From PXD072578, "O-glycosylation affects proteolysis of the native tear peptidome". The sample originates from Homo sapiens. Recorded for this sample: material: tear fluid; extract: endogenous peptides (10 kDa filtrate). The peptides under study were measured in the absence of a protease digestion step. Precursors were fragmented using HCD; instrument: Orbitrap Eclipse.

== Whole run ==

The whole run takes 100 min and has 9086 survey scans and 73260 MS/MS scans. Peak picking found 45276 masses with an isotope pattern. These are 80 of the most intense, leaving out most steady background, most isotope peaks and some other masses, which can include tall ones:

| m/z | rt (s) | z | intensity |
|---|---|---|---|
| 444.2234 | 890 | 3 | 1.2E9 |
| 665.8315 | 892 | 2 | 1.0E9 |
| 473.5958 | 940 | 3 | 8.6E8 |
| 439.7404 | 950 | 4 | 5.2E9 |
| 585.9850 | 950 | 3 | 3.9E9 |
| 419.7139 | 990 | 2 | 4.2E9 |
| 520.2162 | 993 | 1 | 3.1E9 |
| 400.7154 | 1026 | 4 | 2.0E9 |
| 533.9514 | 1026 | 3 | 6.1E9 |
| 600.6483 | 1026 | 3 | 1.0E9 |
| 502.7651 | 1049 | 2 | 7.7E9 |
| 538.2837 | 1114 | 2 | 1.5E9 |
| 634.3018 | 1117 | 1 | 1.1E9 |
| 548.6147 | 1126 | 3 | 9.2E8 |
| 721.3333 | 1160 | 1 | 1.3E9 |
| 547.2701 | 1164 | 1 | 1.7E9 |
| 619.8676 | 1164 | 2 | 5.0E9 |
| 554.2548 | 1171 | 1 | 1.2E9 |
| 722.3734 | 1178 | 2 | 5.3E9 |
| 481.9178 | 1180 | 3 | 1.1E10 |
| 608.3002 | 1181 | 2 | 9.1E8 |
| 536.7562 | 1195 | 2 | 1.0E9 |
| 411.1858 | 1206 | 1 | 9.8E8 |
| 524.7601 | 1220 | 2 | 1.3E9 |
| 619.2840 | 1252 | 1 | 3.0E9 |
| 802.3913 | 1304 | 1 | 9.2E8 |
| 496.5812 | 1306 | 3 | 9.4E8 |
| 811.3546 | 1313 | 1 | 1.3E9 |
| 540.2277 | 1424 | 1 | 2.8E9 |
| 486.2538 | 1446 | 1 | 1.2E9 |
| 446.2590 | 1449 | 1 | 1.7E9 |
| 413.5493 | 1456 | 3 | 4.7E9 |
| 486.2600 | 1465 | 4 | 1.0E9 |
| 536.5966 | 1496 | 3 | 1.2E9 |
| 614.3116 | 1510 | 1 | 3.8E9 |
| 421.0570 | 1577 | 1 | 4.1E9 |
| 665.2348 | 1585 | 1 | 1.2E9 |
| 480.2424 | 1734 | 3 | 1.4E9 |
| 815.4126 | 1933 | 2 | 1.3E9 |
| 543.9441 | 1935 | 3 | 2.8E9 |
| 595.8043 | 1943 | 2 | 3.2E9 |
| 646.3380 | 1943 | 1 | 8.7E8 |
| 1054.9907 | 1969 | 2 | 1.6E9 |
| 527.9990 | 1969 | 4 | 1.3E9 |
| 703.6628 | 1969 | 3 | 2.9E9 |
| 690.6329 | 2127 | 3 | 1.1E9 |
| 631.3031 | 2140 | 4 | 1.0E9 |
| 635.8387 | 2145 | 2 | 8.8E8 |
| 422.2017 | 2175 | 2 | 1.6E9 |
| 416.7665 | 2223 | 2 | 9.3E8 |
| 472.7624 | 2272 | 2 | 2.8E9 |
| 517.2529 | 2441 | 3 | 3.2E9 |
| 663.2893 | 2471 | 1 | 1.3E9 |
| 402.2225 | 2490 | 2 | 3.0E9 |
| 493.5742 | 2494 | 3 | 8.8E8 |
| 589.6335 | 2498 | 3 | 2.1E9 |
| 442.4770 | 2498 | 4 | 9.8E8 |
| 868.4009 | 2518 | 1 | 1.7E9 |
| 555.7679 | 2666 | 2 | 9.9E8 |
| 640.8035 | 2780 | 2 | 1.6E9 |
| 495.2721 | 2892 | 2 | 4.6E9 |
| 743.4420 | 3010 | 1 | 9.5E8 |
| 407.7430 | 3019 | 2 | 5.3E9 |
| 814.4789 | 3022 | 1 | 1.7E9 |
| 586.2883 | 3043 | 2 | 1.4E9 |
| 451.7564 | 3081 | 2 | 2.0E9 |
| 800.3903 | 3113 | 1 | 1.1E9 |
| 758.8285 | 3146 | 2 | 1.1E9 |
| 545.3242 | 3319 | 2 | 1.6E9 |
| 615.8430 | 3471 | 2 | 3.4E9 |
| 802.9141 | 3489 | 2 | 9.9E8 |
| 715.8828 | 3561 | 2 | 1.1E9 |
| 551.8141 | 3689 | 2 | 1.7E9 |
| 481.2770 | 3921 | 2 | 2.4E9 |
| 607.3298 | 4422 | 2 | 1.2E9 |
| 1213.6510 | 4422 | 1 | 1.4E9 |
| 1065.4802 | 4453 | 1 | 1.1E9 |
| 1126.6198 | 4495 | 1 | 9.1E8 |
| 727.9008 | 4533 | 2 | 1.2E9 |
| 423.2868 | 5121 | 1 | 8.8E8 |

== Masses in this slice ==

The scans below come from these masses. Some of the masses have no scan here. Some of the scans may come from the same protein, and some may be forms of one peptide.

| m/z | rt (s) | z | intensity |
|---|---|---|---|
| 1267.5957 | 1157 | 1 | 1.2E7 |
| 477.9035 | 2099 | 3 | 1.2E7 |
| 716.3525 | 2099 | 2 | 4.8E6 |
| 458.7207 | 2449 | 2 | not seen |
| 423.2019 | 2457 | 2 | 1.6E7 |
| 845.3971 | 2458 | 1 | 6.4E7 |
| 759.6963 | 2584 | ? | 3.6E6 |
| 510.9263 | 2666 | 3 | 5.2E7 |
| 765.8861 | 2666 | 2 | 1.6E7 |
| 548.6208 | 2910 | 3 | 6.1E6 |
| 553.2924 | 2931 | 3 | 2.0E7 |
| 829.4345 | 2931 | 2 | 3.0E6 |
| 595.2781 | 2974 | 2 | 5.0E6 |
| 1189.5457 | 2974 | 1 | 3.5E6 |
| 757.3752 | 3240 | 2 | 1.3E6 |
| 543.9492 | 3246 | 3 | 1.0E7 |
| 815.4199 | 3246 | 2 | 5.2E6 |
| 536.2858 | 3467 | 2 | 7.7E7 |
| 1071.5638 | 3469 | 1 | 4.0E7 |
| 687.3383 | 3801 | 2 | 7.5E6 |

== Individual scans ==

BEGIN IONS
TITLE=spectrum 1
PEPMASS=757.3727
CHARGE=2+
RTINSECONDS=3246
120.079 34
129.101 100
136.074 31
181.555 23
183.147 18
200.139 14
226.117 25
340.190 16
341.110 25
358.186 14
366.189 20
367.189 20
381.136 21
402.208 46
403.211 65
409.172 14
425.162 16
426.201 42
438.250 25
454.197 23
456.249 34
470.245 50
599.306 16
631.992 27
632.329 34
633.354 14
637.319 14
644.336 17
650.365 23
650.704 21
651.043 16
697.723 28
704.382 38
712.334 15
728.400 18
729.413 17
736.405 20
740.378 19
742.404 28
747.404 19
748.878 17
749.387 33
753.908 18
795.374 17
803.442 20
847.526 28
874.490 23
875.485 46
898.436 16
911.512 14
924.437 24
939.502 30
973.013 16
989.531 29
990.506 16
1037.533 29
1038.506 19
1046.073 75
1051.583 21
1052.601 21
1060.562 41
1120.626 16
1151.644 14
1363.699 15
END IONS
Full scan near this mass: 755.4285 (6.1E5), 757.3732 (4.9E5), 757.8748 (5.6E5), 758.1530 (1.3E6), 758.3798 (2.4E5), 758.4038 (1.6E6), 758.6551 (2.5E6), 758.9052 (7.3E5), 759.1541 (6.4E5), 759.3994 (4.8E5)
Peak annotations:
a4: 426.20
y10: 1060.56
y6: 704.38
y9: 989.53
b3: 341.11
b4: 454.20
y8: 874.49
y7: 803.44
y12^2: 644.34
y5: 633.35
Best match: [Gln->pyro-Glu]-QDNIADAVAC[Carbamidomethyl]AKRV
Posterior probability: 90%
Source protein: Lysozyme C (LYZ, P61626)

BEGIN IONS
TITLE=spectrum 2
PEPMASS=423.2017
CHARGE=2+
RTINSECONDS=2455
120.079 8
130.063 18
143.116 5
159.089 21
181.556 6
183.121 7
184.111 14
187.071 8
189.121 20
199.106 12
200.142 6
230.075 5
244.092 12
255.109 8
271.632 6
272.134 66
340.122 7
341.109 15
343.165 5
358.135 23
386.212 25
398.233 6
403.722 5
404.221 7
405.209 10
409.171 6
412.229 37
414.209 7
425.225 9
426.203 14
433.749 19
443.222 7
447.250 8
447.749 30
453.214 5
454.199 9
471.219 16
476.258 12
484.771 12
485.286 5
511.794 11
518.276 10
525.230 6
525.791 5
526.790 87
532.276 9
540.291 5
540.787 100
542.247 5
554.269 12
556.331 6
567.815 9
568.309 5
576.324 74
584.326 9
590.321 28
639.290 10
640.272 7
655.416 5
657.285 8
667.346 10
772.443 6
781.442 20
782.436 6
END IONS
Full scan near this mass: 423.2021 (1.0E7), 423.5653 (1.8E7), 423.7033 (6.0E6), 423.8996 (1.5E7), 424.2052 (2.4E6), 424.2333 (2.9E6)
Peak annotations:
b3: 358.14
y2: 189.12
b4: 471.22
b3-NH3: 341.11
b2: 244.09
b4-NH3: 454.20
b6: 657.29
b3-H2O: 340.12
a4: 443.22
b5-NH3: 525.23
b5: 542.25
b4-H2O: 453.21
Best match: QDNIADAV
Posterior probability: 85%
Source protein: Lysozyme C (LYZ, P61626)

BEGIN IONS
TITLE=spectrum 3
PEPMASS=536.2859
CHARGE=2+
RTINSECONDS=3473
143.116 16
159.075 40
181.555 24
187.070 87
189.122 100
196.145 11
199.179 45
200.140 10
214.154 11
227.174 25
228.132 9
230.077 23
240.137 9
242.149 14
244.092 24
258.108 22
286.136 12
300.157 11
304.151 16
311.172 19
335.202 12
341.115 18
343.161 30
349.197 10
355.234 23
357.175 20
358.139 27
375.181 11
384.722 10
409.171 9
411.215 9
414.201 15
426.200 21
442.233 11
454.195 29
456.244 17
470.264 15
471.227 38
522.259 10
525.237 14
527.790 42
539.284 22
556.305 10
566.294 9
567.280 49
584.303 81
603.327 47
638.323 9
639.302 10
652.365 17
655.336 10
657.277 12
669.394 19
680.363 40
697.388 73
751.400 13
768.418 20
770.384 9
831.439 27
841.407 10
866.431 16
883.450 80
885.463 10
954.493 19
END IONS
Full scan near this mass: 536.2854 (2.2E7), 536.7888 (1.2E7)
Compared with scan 2, this peptide measures about 226.17 Da heavier. Recurring here: scan 2's y2. Shifted by that mass: that scan's b2 to 470.26 (b4 here), b3 to 584.30 (b5 here), b4 to 697.39 (b6 here), b5 to 768.42 (b7 here), b6 to 883.45 (b8 here).
Peak annotations:
y2: 189.12
AD internal: 187.07
b5: 584.30
b8: 883.45
b6: 697.39
b5-NH3: 567.28
a2: 199.18
b6-NH3: 680.36
AD-CO internal: 159.08
DNI internal: 343.16
b2: 227.17
QD internal: 244.09
b3: 355.23
DN internal: 230.08
ADA internal: 258.11
y4-H2O: 357.18
b7: 768.42
b9: 954.49
a6: 669.39
b8-NH3: 866.43
y3: 304.15
b4: 470.26
DNIA internal: 414.20
LQ internal: 242.15
b7-NH3: 751.40
y3-H2O: 286.14
IAD internal: 300.16
LQ-CO internal: 214.15
y4: 375.18
a5: 556.31
NI-CO internal: 200.14
b5-H2O: 566.29
NI internal: 228.13
Best match: LLQDNIADAV
Posterior probability: 99%
Source protein: Lysozyme C (LYZ, P61626)

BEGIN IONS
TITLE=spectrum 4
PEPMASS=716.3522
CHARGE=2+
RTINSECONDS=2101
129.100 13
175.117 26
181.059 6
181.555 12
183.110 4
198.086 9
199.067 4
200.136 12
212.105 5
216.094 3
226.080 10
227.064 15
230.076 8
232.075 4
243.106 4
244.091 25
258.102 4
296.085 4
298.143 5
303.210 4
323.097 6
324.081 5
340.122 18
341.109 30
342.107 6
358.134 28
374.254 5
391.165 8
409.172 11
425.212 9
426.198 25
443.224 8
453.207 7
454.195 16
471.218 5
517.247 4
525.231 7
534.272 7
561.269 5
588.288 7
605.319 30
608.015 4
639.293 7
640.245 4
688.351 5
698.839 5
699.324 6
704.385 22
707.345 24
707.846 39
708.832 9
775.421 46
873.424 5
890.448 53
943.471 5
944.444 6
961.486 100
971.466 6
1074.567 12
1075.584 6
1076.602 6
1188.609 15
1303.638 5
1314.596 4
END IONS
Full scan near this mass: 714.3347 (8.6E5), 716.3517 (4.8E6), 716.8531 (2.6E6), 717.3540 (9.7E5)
Compared with scan 2, the neutral mass is about 586.30 Da heavier. Recurring here: scan 2's b2, b3 and b4. Moved by the same mass: scan 2's y2 to 775.42 (y7 here).
Peak annotations:
y9: 961.49
y8: 890.45
y7: 775.42
prec-H2O^2 M+1: 707.85
y5: 605.32
b3-NH3: 341.11
b3: 358.13
y1: 175.12
b2: 244.09
prec-H2O^2: 707.35
y6: 704.39
b3-H2O: 340.12
b4-NH3: 454.20
b2-NH3: 227.06
y11: 1188.61
y10: 1074.57
AK internal: 200.14
b2-H2O: 226.08
DN internal: 230.08
a4: 443.22
b4-H2O: 453.21
b5-NH3: 525.23
y5-NH3: 588.29
b4: 471.22
y3: 374.25
y8-NH3: 873.42
y12: 1303.64
y9-H2O: 943.47
y2: 303.21
AC[Carbamidomethyl] internal: 232.08
a2: 216.09
Best match: QDNIADAVAC[Carbamidomethyl]AKR
Posterior probability: 99%
Source protein: Lysozyme C (LYZ, P61626)

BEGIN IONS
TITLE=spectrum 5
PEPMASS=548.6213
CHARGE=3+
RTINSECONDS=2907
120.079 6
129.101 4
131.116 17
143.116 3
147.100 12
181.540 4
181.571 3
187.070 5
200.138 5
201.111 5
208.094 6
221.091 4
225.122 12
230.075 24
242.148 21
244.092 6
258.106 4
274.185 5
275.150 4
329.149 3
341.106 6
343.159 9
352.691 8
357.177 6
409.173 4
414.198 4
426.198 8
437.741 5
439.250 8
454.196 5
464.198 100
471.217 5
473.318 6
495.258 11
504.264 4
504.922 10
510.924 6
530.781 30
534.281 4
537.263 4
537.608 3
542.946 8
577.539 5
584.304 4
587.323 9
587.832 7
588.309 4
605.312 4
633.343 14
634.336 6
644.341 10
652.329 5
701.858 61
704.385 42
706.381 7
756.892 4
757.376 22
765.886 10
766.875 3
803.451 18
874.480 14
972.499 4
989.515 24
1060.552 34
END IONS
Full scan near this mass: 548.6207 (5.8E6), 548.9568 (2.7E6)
Relative to scan 1, this peptide measures about 130.11 Da heavier. Shared peaks include scan 1's y5, y6, y7, y8, y9, y10 and y12^2. Moved by the same mass: that scan's b3 to 471.22 (b4 here), b4 to 584.30 (b5 here).
Peak annotations:
y13^2: 701.86
y6: 704.39
y10: 1060.55
y10^2: 530.78
y9: 989.52
DN internal: 230.08
y14-NH3^2: 757.38
b2: 242.15
y7: 803.45
y5: 633.34
y8: 874.48
b2-NH3: 225.12
y9^2: 495.26
y14^2: 765.89
y12^2: 644.34
y11^2: 587.32
DNI internal: 343.16
prec-NH3^3: 542.95
y6^2: 352.69
y4: 473.32
QD internal: 244.09
y14^3: 510.92
b3: 357.18
y2: 274.19
AK internal: 200.14
b4-NH3: 454.20
b4: 471.22
AD internal: 187.07
y14-H2O^2: 756.89
ADA internal: 258.11
y9-NH3: 972.50
DNIA internal: 414.20
b5: 584.30
Best match: LQDNIADAVAC[Carbamidomethyl]AKRV
Posterior probability: 99%
Source protein: Lysozyme C (LYZ, P61626)

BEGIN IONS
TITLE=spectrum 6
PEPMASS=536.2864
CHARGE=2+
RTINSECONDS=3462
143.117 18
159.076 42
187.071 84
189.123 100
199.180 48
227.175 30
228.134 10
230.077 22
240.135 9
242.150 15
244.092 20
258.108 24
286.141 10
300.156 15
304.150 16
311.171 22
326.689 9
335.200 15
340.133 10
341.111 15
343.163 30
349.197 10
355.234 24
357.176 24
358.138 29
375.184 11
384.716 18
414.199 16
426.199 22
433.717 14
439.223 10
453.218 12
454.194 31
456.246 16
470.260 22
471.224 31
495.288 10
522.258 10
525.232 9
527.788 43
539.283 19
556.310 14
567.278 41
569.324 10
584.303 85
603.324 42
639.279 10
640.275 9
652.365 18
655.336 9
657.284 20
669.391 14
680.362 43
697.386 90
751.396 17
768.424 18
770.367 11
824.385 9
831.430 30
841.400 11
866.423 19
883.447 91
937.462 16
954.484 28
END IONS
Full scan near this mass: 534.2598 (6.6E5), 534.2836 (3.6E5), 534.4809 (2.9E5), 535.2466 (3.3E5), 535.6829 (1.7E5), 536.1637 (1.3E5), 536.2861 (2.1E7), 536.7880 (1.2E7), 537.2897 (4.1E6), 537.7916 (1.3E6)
Same precursor as scan 3 and at about the same time. The peaks in common include that scan's b5, b6, b7, b8, b9, y2, y3 and y4.
Peak annotations:
y2: 189.12
b8: 883.45
b6: 697.39
b5: 584.30
AD internal: 187.07
a2: 199.18
b6-NH3: 680.36
AD-CO internal: 159.08
b5-NH3: 567.28
DNI internal: 343.16
b2: 227.18
QDN internal: 358.14
b9: 954.48
b3: 355.23
ADA internal: 258.11
y4-H2O: 357.18
b4: 470.26
DN internal: 230.08
QD internal: 244.09
b8-NH3: 866.42
b7: 768.42
b7-NH3: 751.40
DNIA internal: 414.20
b9-NH3: 937.46
y3: 304.15
IAD internal: 300.16
LQ internal: 242.15
a5: 556.31
a6: 669.39
y4: 375.18
y3-H2O: 286.14
NI internal: 228.13
Best match: LLQDNIADAV
Posterior probability: 99%
Source protein: Lysozyme C (LYZ, P61626)

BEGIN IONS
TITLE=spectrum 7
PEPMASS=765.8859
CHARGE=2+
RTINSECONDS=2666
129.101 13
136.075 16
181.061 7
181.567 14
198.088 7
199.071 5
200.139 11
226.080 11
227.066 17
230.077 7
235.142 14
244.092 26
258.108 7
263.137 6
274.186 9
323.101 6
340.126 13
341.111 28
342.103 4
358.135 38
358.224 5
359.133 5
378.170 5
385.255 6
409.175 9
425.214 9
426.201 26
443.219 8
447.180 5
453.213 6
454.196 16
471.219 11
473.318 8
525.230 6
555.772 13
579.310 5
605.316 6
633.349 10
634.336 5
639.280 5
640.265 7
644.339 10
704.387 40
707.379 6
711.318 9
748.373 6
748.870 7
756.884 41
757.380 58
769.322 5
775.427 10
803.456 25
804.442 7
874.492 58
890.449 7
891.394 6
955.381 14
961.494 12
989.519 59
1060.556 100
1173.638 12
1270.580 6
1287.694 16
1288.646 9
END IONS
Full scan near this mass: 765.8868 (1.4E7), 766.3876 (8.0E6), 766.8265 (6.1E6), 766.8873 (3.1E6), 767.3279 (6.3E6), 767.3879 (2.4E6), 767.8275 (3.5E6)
Against scan 1, the neutral mass is about 17.03 Da heavier. Shared peaks include that scan's y5, y6, y7, y8, y9, y10 and y12^2. Shifted by that mass: scan 1's b3 to 358.14, b4 to 471.22.
Peak annotations:
y10: 1060.56
y9: 989.52
prec-NH3^2: 757.38
y8: 874.49
prec-H2O^2: 756.88
y6: 704.39
b3: 358.14
b3-NH3: 341.11
b2: 244.09
y7: 803.46
b2-NH3: 227.07
b4-NH3: 454.20
b3-H2O: 340.13
y11: 1173.64
b4: 471.22
AK internal: 200.14
b2-H2O: 226.08
y12^2: 644.34
y5: 633.35
y2: 274.19
y4: 473.32
ADA internal: 258.11
DN internal: 230.08
b5-NH3: 525.23
y3-NH3: 385.26
b4-H2O: 453.21
Best match: QDNIADAVAC[Carbamidomethyl]AKRV
Posterior probability: 99%
Source protein: Lysozyme C (LYZ, P61626)

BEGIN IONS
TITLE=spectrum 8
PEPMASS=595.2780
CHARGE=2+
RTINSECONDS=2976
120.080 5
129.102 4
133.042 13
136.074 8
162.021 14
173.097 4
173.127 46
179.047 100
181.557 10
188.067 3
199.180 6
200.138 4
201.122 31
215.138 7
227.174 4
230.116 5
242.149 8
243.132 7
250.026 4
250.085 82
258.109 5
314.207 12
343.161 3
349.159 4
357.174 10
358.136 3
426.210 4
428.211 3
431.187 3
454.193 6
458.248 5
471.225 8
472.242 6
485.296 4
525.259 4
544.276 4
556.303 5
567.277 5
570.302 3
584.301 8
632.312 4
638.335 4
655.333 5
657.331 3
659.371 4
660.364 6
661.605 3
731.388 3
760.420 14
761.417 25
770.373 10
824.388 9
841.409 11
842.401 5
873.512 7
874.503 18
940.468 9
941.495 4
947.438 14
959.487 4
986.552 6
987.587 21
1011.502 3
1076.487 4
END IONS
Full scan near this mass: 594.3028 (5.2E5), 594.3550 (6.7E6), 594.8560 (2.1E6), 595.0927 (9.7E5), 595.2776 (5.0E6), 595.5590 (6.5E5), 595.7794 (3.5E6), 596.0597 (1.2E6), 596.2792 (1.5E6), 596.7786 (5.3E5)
Relative to scan 5, this peptide measures about 454.30 Da lighter. Shared peaks include that scan's b2, b3, b4 and b5. Shifted by that mass: that scan's y5 to 179.05 (y1 here), y6 to 250.09 (y2 here), y7 to 349.16 (y3 here).
Peak annotations:
y1: 179.05
y2: 250.09
imm C(cam): 133.04
b8: 841.41
b3: 357.17
b7: 770.37
b9: 940.47
b8-NH3: 824.39
b5: 584.30
b2: 242.15
b4: 471.23
b4-NH3: 454.19
ADA internal: 258.11
b5-NH3: 567.28
b6: 655.33
a5: 556.30
y3: 349.16
DNI internal: 343.16
b10: 1011.50
QDN internal: 358.14
Best match: LQDNIADAVAC[Carbamidomethyl]
Posterior probability: 99%
Source protein: Lysozyme C (LYZ, P61626)

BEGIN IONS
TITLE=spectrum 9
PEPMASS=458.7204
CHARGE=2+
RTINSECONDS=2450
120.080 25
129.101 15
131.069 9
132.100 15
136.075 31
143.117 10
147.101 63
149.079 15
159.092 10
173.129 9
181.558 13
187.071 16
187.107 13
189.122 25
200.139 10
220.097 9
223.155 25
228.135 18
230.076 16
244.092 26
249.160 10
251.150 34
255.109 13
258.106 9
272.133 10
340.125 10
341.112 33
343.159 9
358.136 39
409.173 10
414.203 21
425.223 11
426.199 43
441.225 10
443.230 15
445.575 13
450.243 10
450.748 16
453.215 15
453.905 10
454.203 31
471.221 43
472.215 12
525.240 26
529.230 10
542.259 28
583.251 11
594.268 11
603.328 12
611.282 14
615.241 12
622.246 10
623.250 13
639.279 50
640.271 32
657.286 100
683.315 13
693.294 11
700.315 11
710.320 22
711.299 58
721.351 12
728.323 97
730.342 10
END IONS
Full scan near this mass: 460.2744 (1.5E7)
Compared with scan 2, this peptide measures about 71.04 Da heavier. Recurring here: that scan's b2, b3, b4, b5 and b6.
Peak annotations:
b6: 657.29
b7: 728.32
b7-NH3: 711.30
b6-H2O: 639.28
b4: 471.22
b3: 358.14
b3-NH3: 341.11
b5: 542.26
b2: 244.09
y2: 189.12
DNIA internal: 414.20
NI internal: 228.14
DN internal: 230.08
AD internal: 187.07
b4-H2O: 453.22
a4: 443.23
NI-CO internal: 200.14
b3-H2O: 340.13
Best match: QDNIADAVA
Posterior probability: 98%
Source protein: Lysozyme C (LYZ, P61626)

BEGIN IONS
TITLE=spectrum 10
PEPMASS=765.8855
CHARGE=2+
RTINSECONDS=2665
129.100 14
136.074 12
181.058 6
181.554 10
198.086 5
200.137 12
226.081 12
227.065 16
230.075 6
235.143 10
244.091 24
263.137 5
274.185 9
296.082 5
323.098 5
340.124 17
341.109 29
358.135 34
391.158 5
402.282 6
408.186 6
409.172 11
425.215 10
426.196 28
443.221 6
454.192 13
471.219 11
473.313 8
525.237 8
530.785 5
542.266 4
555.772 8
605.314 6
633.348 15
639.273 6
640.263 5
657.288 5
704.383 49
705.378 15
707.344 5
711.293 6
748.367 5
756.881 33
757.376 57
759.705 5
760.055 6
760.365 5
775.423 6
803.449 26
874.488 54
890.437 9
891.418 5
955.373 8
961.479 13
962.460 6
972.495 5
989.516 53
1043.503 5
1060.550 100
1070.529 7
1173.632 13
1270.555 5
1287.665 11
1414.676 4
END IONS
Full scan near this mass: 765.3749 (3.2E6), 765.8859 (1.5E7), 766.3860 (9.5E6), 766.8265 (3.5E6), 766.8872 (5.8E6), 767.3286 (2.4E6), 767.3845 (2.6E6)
Same precursor as scan 7 and at about the same time. Recurring here: scan 7's y4, y5, y6, y7, y8, y9, y10 and y11.
Peak annotations:
y10: 1060.55
prec-NH3^2: 757.38
y8: 874.49
y9: 989.52
y6: 704.38
b3: 358.14
prec-H2O^2: 756.88
b3-NH3: 341.11
y7: 803.45
b2: 244.09
b3-H2O: 340.12
b2-NH3: 227.07
y5: 633.35
y11: 1173.63
b4-NH3: 454.19
b2-H2O: 226.08
AK internal: 200.14
y12: 1287.67
b4: 471.22
y2: 274.19
b5-NH3: 525.24
y4: 473.31
DN internal: 230.08
y3: 402.28
b6-H2O: 639.27
a4: 443.22
b7-NH3: 711.29
b6-NH3: 640.26
y9-NH3: 972.50
b6: 657.29
b13^2: 707.34
y10^2: 530.79
Best match: QDNIADAVAC[Carbamidomethyl]AKRV
Posterior probability: 99%
Source protein: Lysozyme C (LYZ, P61626)

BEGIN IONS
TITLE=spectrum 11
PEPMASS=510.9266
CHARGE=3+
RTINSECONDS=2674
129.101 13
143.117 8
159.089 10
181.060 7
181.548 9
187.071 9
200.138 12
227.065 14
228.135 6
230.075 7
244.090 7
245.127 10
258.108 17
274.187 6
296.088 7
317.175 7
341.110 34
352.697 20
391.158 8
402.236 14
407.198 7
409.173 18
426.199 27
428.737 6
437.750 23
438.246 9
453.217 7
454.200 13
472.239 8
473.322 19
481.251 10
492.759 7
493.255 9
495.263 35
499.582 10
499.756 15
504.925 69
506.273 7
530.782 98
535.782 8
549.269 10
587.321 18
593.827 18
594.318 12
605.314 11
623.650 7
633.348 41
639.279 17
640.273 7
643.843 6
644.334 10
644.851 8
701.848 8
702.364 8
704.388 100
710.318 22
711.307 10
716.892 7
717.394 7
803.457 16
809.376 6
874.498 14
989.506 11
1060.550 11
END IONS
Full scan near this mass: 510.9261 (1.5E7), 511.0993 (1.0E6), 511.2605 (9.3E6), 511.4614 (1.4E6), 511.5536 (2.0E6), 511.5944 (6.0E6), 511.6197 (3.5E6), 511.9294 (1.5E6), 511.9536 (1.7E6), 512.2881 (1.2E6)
Same neutral mass as scan 7, at another charge and at about the same time. Recurring here: scan 7's y4, y5, y6, y7, y8, y9, y10 and y12^2.
Peak annotations:
y6: 704.39
y10^2: 530.78
prec-H2O^3: 504.93
y5: 633.35
y9^2: 495.26
b3-NH3: 341.11
y8^2: 437.75
b7-H2O: 710.32
y6^2: 352.70
y4: 473.32
y11^2: 587.32
ADA internal: 258.11
b6-H2O: 639.28
y7: 803.46
y8: 874.50
y7^2: 402.24
b2-NH3: 227.07
b4-NH3: 454.20
AK internal: 200.14
y9: 989.51
y10: 1060.55
b7-NH3: 711.31
y12^2: 644.33
AD internal: 187.07
y13^2: 701.85
b4-H2O: 453.22
b2: 244.09
DN internal: 230.08
y5^2: 317.18
y2: 274.19
NI internal: 228.14
b8-H2O: 809.38
Best match: QDNIADAVAC[Carbamidomethyl]AKRV
Posterior probability: 99%
Source protein: Lysozyme C (LYZ, P61626)

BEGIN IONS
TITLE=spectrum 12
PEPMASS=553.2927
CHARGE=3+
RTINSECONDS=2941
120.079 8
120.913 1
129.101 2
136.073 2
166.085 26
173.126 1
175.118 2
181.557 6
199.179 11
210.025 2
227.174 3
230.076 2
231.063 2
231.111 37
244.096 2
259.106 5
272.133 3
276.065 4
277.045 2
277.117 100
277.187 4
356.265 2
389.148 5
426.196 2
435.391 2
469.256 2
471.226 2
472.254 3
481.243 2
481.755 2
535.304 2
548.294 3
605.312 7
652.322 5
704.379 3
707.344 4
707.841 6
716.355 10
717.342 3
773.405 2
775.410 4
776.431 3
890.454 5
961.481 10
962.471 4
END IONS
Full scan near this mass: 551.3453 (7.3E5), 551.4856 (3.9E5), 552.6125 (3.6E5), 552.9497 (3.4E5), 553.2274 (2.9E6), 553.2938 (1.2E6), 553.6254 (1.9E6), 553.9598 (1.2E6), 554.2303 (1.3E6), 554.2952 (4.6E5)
Relative to scan 4, this peptide measures about 226.17 Da heavier. Shared peaks include scan 4's y1, y5, y6, y7, y8 and y9.
Peak annotations:
a2: 199.18
y13^2: 716.36
y9: 961.48
y5: 605.31
y13-NH3^2: 707.84
y12^2: 652.32
y8: 890.45
y7: 775.41
y13-H2O^2: 707.34
b2: 227.17
y6: 704.38
y9^2: 481.24
y1: 175.12
Best match: LLQDNIADAVAC[Carbamidomethyl]AKR
Posterior probability: 99%
Source protein: Lysozyme C (LYZ, P61626)

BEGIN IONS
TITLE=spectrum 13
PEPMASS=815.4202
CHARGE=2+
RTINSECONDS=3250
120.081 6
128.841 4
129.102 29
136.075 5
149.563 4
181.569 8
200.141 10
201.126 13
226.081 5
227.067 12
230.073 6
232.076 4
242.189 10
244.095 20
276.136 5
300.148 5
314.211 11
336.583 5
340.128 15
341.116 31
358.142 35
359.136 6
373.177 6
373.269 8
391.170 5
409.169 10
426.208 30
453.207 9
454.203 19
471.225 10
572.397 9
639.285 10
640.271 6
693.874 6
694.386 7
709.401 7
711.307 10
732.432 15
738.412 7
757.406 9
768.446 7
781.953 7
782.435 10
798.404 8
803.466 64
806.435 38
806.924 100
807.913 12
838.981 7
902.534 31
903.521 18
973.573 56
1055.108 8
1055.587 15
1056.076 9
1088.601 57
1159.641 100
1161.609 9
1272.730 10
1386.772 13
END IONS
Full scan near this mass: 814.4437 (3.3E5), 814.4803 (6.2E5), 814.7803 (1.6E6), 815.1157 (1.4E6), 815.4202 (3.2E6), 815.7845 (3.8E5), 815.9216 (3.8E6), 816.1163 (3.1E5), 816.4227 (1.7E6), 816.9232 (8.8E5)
Compared with scan 11, the neutral mass is about 99.07 Da heavier. Shared peaks include scan 11's b2. Moved by the same mass: that scan's y4 to 572.40 (y5 here), y5 to 732.43 (y6 here), y6 to 803.47 (y7 here), y7 to 902.53 (y8 here), y8 to 973.57 (y9 here).
Peak annotations:
prec-NH3^2: 806.92
y11: 1159.64
y7: 803.47
y10: 1088.60
y9: 973.57
prec-H2O^2: 806.44
b3: 358.14
b3-NH3: 341.12
y8: 902.53
b2: 244.10
b4-NH3: 454.20
y6: 732.43
b3-H2O: 340.13
y13: 1386.77
b2-NH3: 227.07
AK internal: 200.14
b4: 471.23
b7-NH3: 711.31
b6-H2O: 639.29
y12: 1272.73
b4-H2O: 453.21
y5: 572.40
b6-NH3: 640.27
b2-H2O: 226.08
Best match: QDNIADAVAC[Carbamidomethyl]AKRVV
Posterior probability: 99%
Source protein: Lysozyme C (LYZ, P61626)

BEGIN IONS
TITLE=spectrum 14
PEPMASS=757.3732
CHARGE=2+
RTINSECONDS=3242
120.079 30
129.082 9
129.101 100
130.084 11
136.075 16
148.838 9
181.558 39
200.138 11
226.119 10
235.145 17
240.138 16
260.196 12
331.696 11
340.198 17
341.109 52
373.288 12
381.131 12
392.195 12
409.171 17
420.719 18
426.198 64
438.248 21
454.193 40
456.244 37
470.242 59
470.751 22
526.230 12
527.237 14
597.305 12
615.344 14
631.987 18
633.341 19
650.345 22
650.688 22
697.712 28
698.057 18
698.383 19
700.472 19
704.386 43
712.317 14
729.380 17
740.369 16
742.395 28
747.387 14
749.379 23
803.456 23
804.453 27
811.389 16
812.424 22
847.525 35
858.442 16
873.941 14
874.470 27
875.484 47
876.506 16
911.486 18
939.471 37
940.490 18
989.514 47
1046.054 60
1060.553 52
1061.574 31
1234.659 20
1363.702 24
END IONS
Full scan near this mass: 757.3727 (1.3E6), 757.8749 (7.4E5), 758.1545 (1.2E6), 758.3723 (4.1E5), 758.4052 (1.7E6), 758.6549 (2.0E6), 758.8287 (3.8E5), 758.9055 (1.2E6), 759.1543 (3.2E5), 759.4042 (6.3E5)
Same precursor as scan 1 and at about the same time. Recurring here: that scan's b3, b4, y6, y7, y9 and y10.
Peak annotations:
a4: 426.20
b3: 341.11
y10: 1060.55
y9: 989.51
y6: 704.39
b4: 454.19
y7: 803.46
Best match: [Gln->pyro-Glu]-QDNIADAVAC[Carbamidomethyl]AKRV
Posterior probability: 90%
Source protein: Lysozyme C (LYZ, P61626)

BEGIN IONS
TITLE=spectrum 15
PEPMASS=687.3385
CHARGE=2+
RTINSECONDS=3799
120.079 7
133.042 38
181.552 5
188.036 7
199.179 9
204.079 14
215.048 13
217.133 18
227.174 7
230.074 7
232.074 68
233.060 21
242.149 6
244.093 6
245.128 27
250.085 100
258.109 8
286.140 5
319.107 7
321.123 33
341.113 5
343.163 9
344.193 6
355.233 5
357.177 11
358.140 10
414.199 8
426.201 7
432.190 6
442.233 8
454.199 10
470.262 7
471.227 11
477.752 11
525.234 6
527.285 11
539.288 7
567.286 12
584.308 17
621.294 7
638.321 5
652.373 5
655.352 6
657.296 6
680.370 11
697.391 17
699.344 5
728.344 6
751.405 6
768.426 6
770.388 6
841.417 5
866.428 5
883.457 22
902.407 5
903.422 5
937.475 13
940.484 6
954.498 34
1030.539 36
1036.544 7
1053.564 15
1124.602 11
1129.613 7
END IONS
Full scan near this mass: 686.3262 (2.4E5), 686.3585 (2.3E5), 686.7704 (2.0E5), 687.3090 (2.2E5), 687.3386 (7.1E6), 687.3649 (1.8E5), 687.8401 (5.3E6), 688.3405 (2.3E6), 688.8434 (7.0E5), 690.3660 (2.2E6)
Against scan 8, the neutral mass is about 184.12 Da heavier. Moved by the same mass: scan 8's b5 to 768.43 (b7 here), b7 to 954.50 (b9 here), b9 to 1124.60 (b11 here).
Peak annotations:
y2: 250.09
y2-H2O: 232.07
b9: 954.50
y3: 321.12
b8: 883.46
b6: 697.39
b5: 584.31
b10: 1053.56
b9-NH3: 937.48
b5-NH3: 567.29
b11: 1124.60
LQD internal: 357.18
b6-NH3: 680.37
DNI internal: 343.16
a2: 199.18
ADA internal: 258.11
DNIA internal: 414.20
b2: 227.17
b4: 470.26
b10-NH3: 1036.54
QD internal: 244.09
b7-NH3: 751.41
LQ internal: 242.15
b7: 768.43
b8-NH3: 866.43
DAV internal: 286.14
b3: 355.23
Best match: LLQDNIADAVAC[Carbamidomethyl]A
Posterior probability: 99%
Source protein: Lysozyme C (LYZ, P61626)

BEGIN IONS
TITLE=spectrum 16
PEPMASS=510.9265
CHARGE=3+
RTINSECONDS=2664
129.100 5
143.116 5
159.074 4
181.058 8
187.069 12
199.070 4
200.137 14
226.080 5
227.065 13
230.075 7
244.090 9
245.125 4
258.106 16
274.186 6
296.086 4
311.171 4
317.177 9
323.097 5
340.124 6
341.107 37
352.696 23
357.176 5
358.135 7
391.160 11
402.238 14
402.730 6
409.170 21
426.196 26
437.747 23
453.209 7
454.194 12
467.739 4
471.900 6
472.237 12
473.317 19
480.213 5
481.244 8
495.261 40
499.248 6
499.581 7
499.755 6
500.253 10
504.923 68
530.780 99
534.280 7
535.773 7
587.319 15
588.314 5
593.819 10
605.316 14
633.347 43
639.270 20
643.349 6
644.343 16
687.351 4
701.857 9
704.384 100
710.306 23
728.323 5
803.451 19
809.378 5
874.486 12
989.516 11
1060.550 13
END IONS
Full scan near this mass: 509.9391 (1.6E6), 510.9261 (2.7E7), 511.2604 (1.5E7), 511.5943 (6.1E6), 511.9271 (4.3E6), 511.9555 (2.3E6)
Same precursor as scan 11 and at about the same time. Shared peaks include that scan's y8^2, y9, y9^2, y10, y10^2, y11^2, y12^2 and y13^2.
Peak annotations:
y6: 704.38
y10^2: 530.78
prec-H2O^3: 504.92
y5: 633.35
y9^2: 495.26
b3-NH3: 341.11
y6^2: 352.70
b7-H2O: 710.31
y8^2: 437.75
b6-H2O: 639.27
y7: 803.45
y4: 473.32
ADA internal: 258.11
y12^2: 644.34
y11^2: 587.32
AK internal: 200.14
b2-NH3: 227.07
y10: 1060.55
AD internal: 187.07
y8: 874.49
b4-NH3: 454.19
y9: 989.52
y13^2: 701.86
b2: 244.09
y5^2: 317.18
b3: 358.14
b4-H2O: 453.21
DN internal: 230.08
y2: 274.19
b3-H2O: 340.12
b8-H2O: 809.38
b2-H2O: 226.08
ADAV internal: 357.18
b7: 728.32
AD-CO internal: 159.07
y6-NH3: 687.35
Best match: QDNIADAVAC[Carbamidomethyl]AKRV
Posterior probability: 99%
Source protein: Lysozyme C (LYZ, P61626)

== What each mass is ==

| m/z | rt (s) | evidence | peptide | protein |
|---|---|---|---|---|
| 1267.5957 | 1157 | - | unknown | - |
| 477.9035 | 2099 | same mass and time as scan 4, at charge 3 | QDNIADAVAC[Carbamidomethyl]AKR | LYZ |
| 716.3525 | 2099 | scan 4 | QDNIADAVAC[Carbamidomethyl]AKR | LYZ |
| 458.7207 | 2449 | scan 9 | QDNIADAVA | LYZ |
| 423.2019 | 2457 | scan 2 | QDNIADAV | LYZ |
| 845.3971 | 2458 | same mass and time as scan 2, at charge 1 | QDNIADAV | LYZ |
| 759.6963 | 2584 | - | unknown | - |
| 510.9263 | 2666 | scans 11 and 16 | QDNIADAVAC[Carbamidomethyl]AKRV | LYZ |
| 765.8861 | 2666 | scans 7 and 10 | QDNIADAVAC[Carbamidomethyl]AKRV | LYZ |
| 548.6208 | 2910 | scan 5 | LQDNIADAVAC[Carbamidomethyl]AKRV | LYZ |
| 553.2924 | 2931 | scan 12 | LLQDNIADAVAC[Carbamidomethyl]AKR | LYZ |
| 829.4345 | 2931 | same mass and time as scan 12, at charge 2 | LLQDNIADAVAC[Carbamidomethyl]AKR | LYZ |
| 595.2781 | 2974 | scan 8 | LQDNIADAVAC[Carbamidomethyl] | LYZ |
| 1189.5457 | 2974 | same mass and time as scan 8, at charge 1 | LQDNIADAVAC[Carbamidomethyl] | LYZ |
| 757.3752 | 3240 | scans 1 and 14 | [Gln->pyro-Glu]-QDNIADAVAC[Carbamidomethyl]AKRV | LYZ |
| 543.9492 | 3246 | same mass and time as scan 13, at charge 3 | QDNIADAVAC[Carbamidomethyl]AKRVV | LYZ |
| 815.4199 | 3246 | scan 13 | QDNIADAVAC[Carbamidomethyl]AKRVV | LYZ |
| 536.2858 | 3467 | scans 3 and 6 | LLQDNIADAV | LYZ |
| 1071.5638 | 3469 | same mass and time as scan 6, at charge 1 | LLQDNIADAV | LYZ |
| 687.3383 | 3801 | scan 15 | LLQDNIADAVAC[Carbamidomethyl]A | LYZ |

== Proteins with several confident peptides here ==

- Scans 1, 2, 3, 4, 5, 6, 7, 8, 9, 10, 11, 12, 13, 14, 15 and 16: 10 peptides of Lysozyme C (LYZ, P61626). These scans cover residues 102-118 of its 148 residues.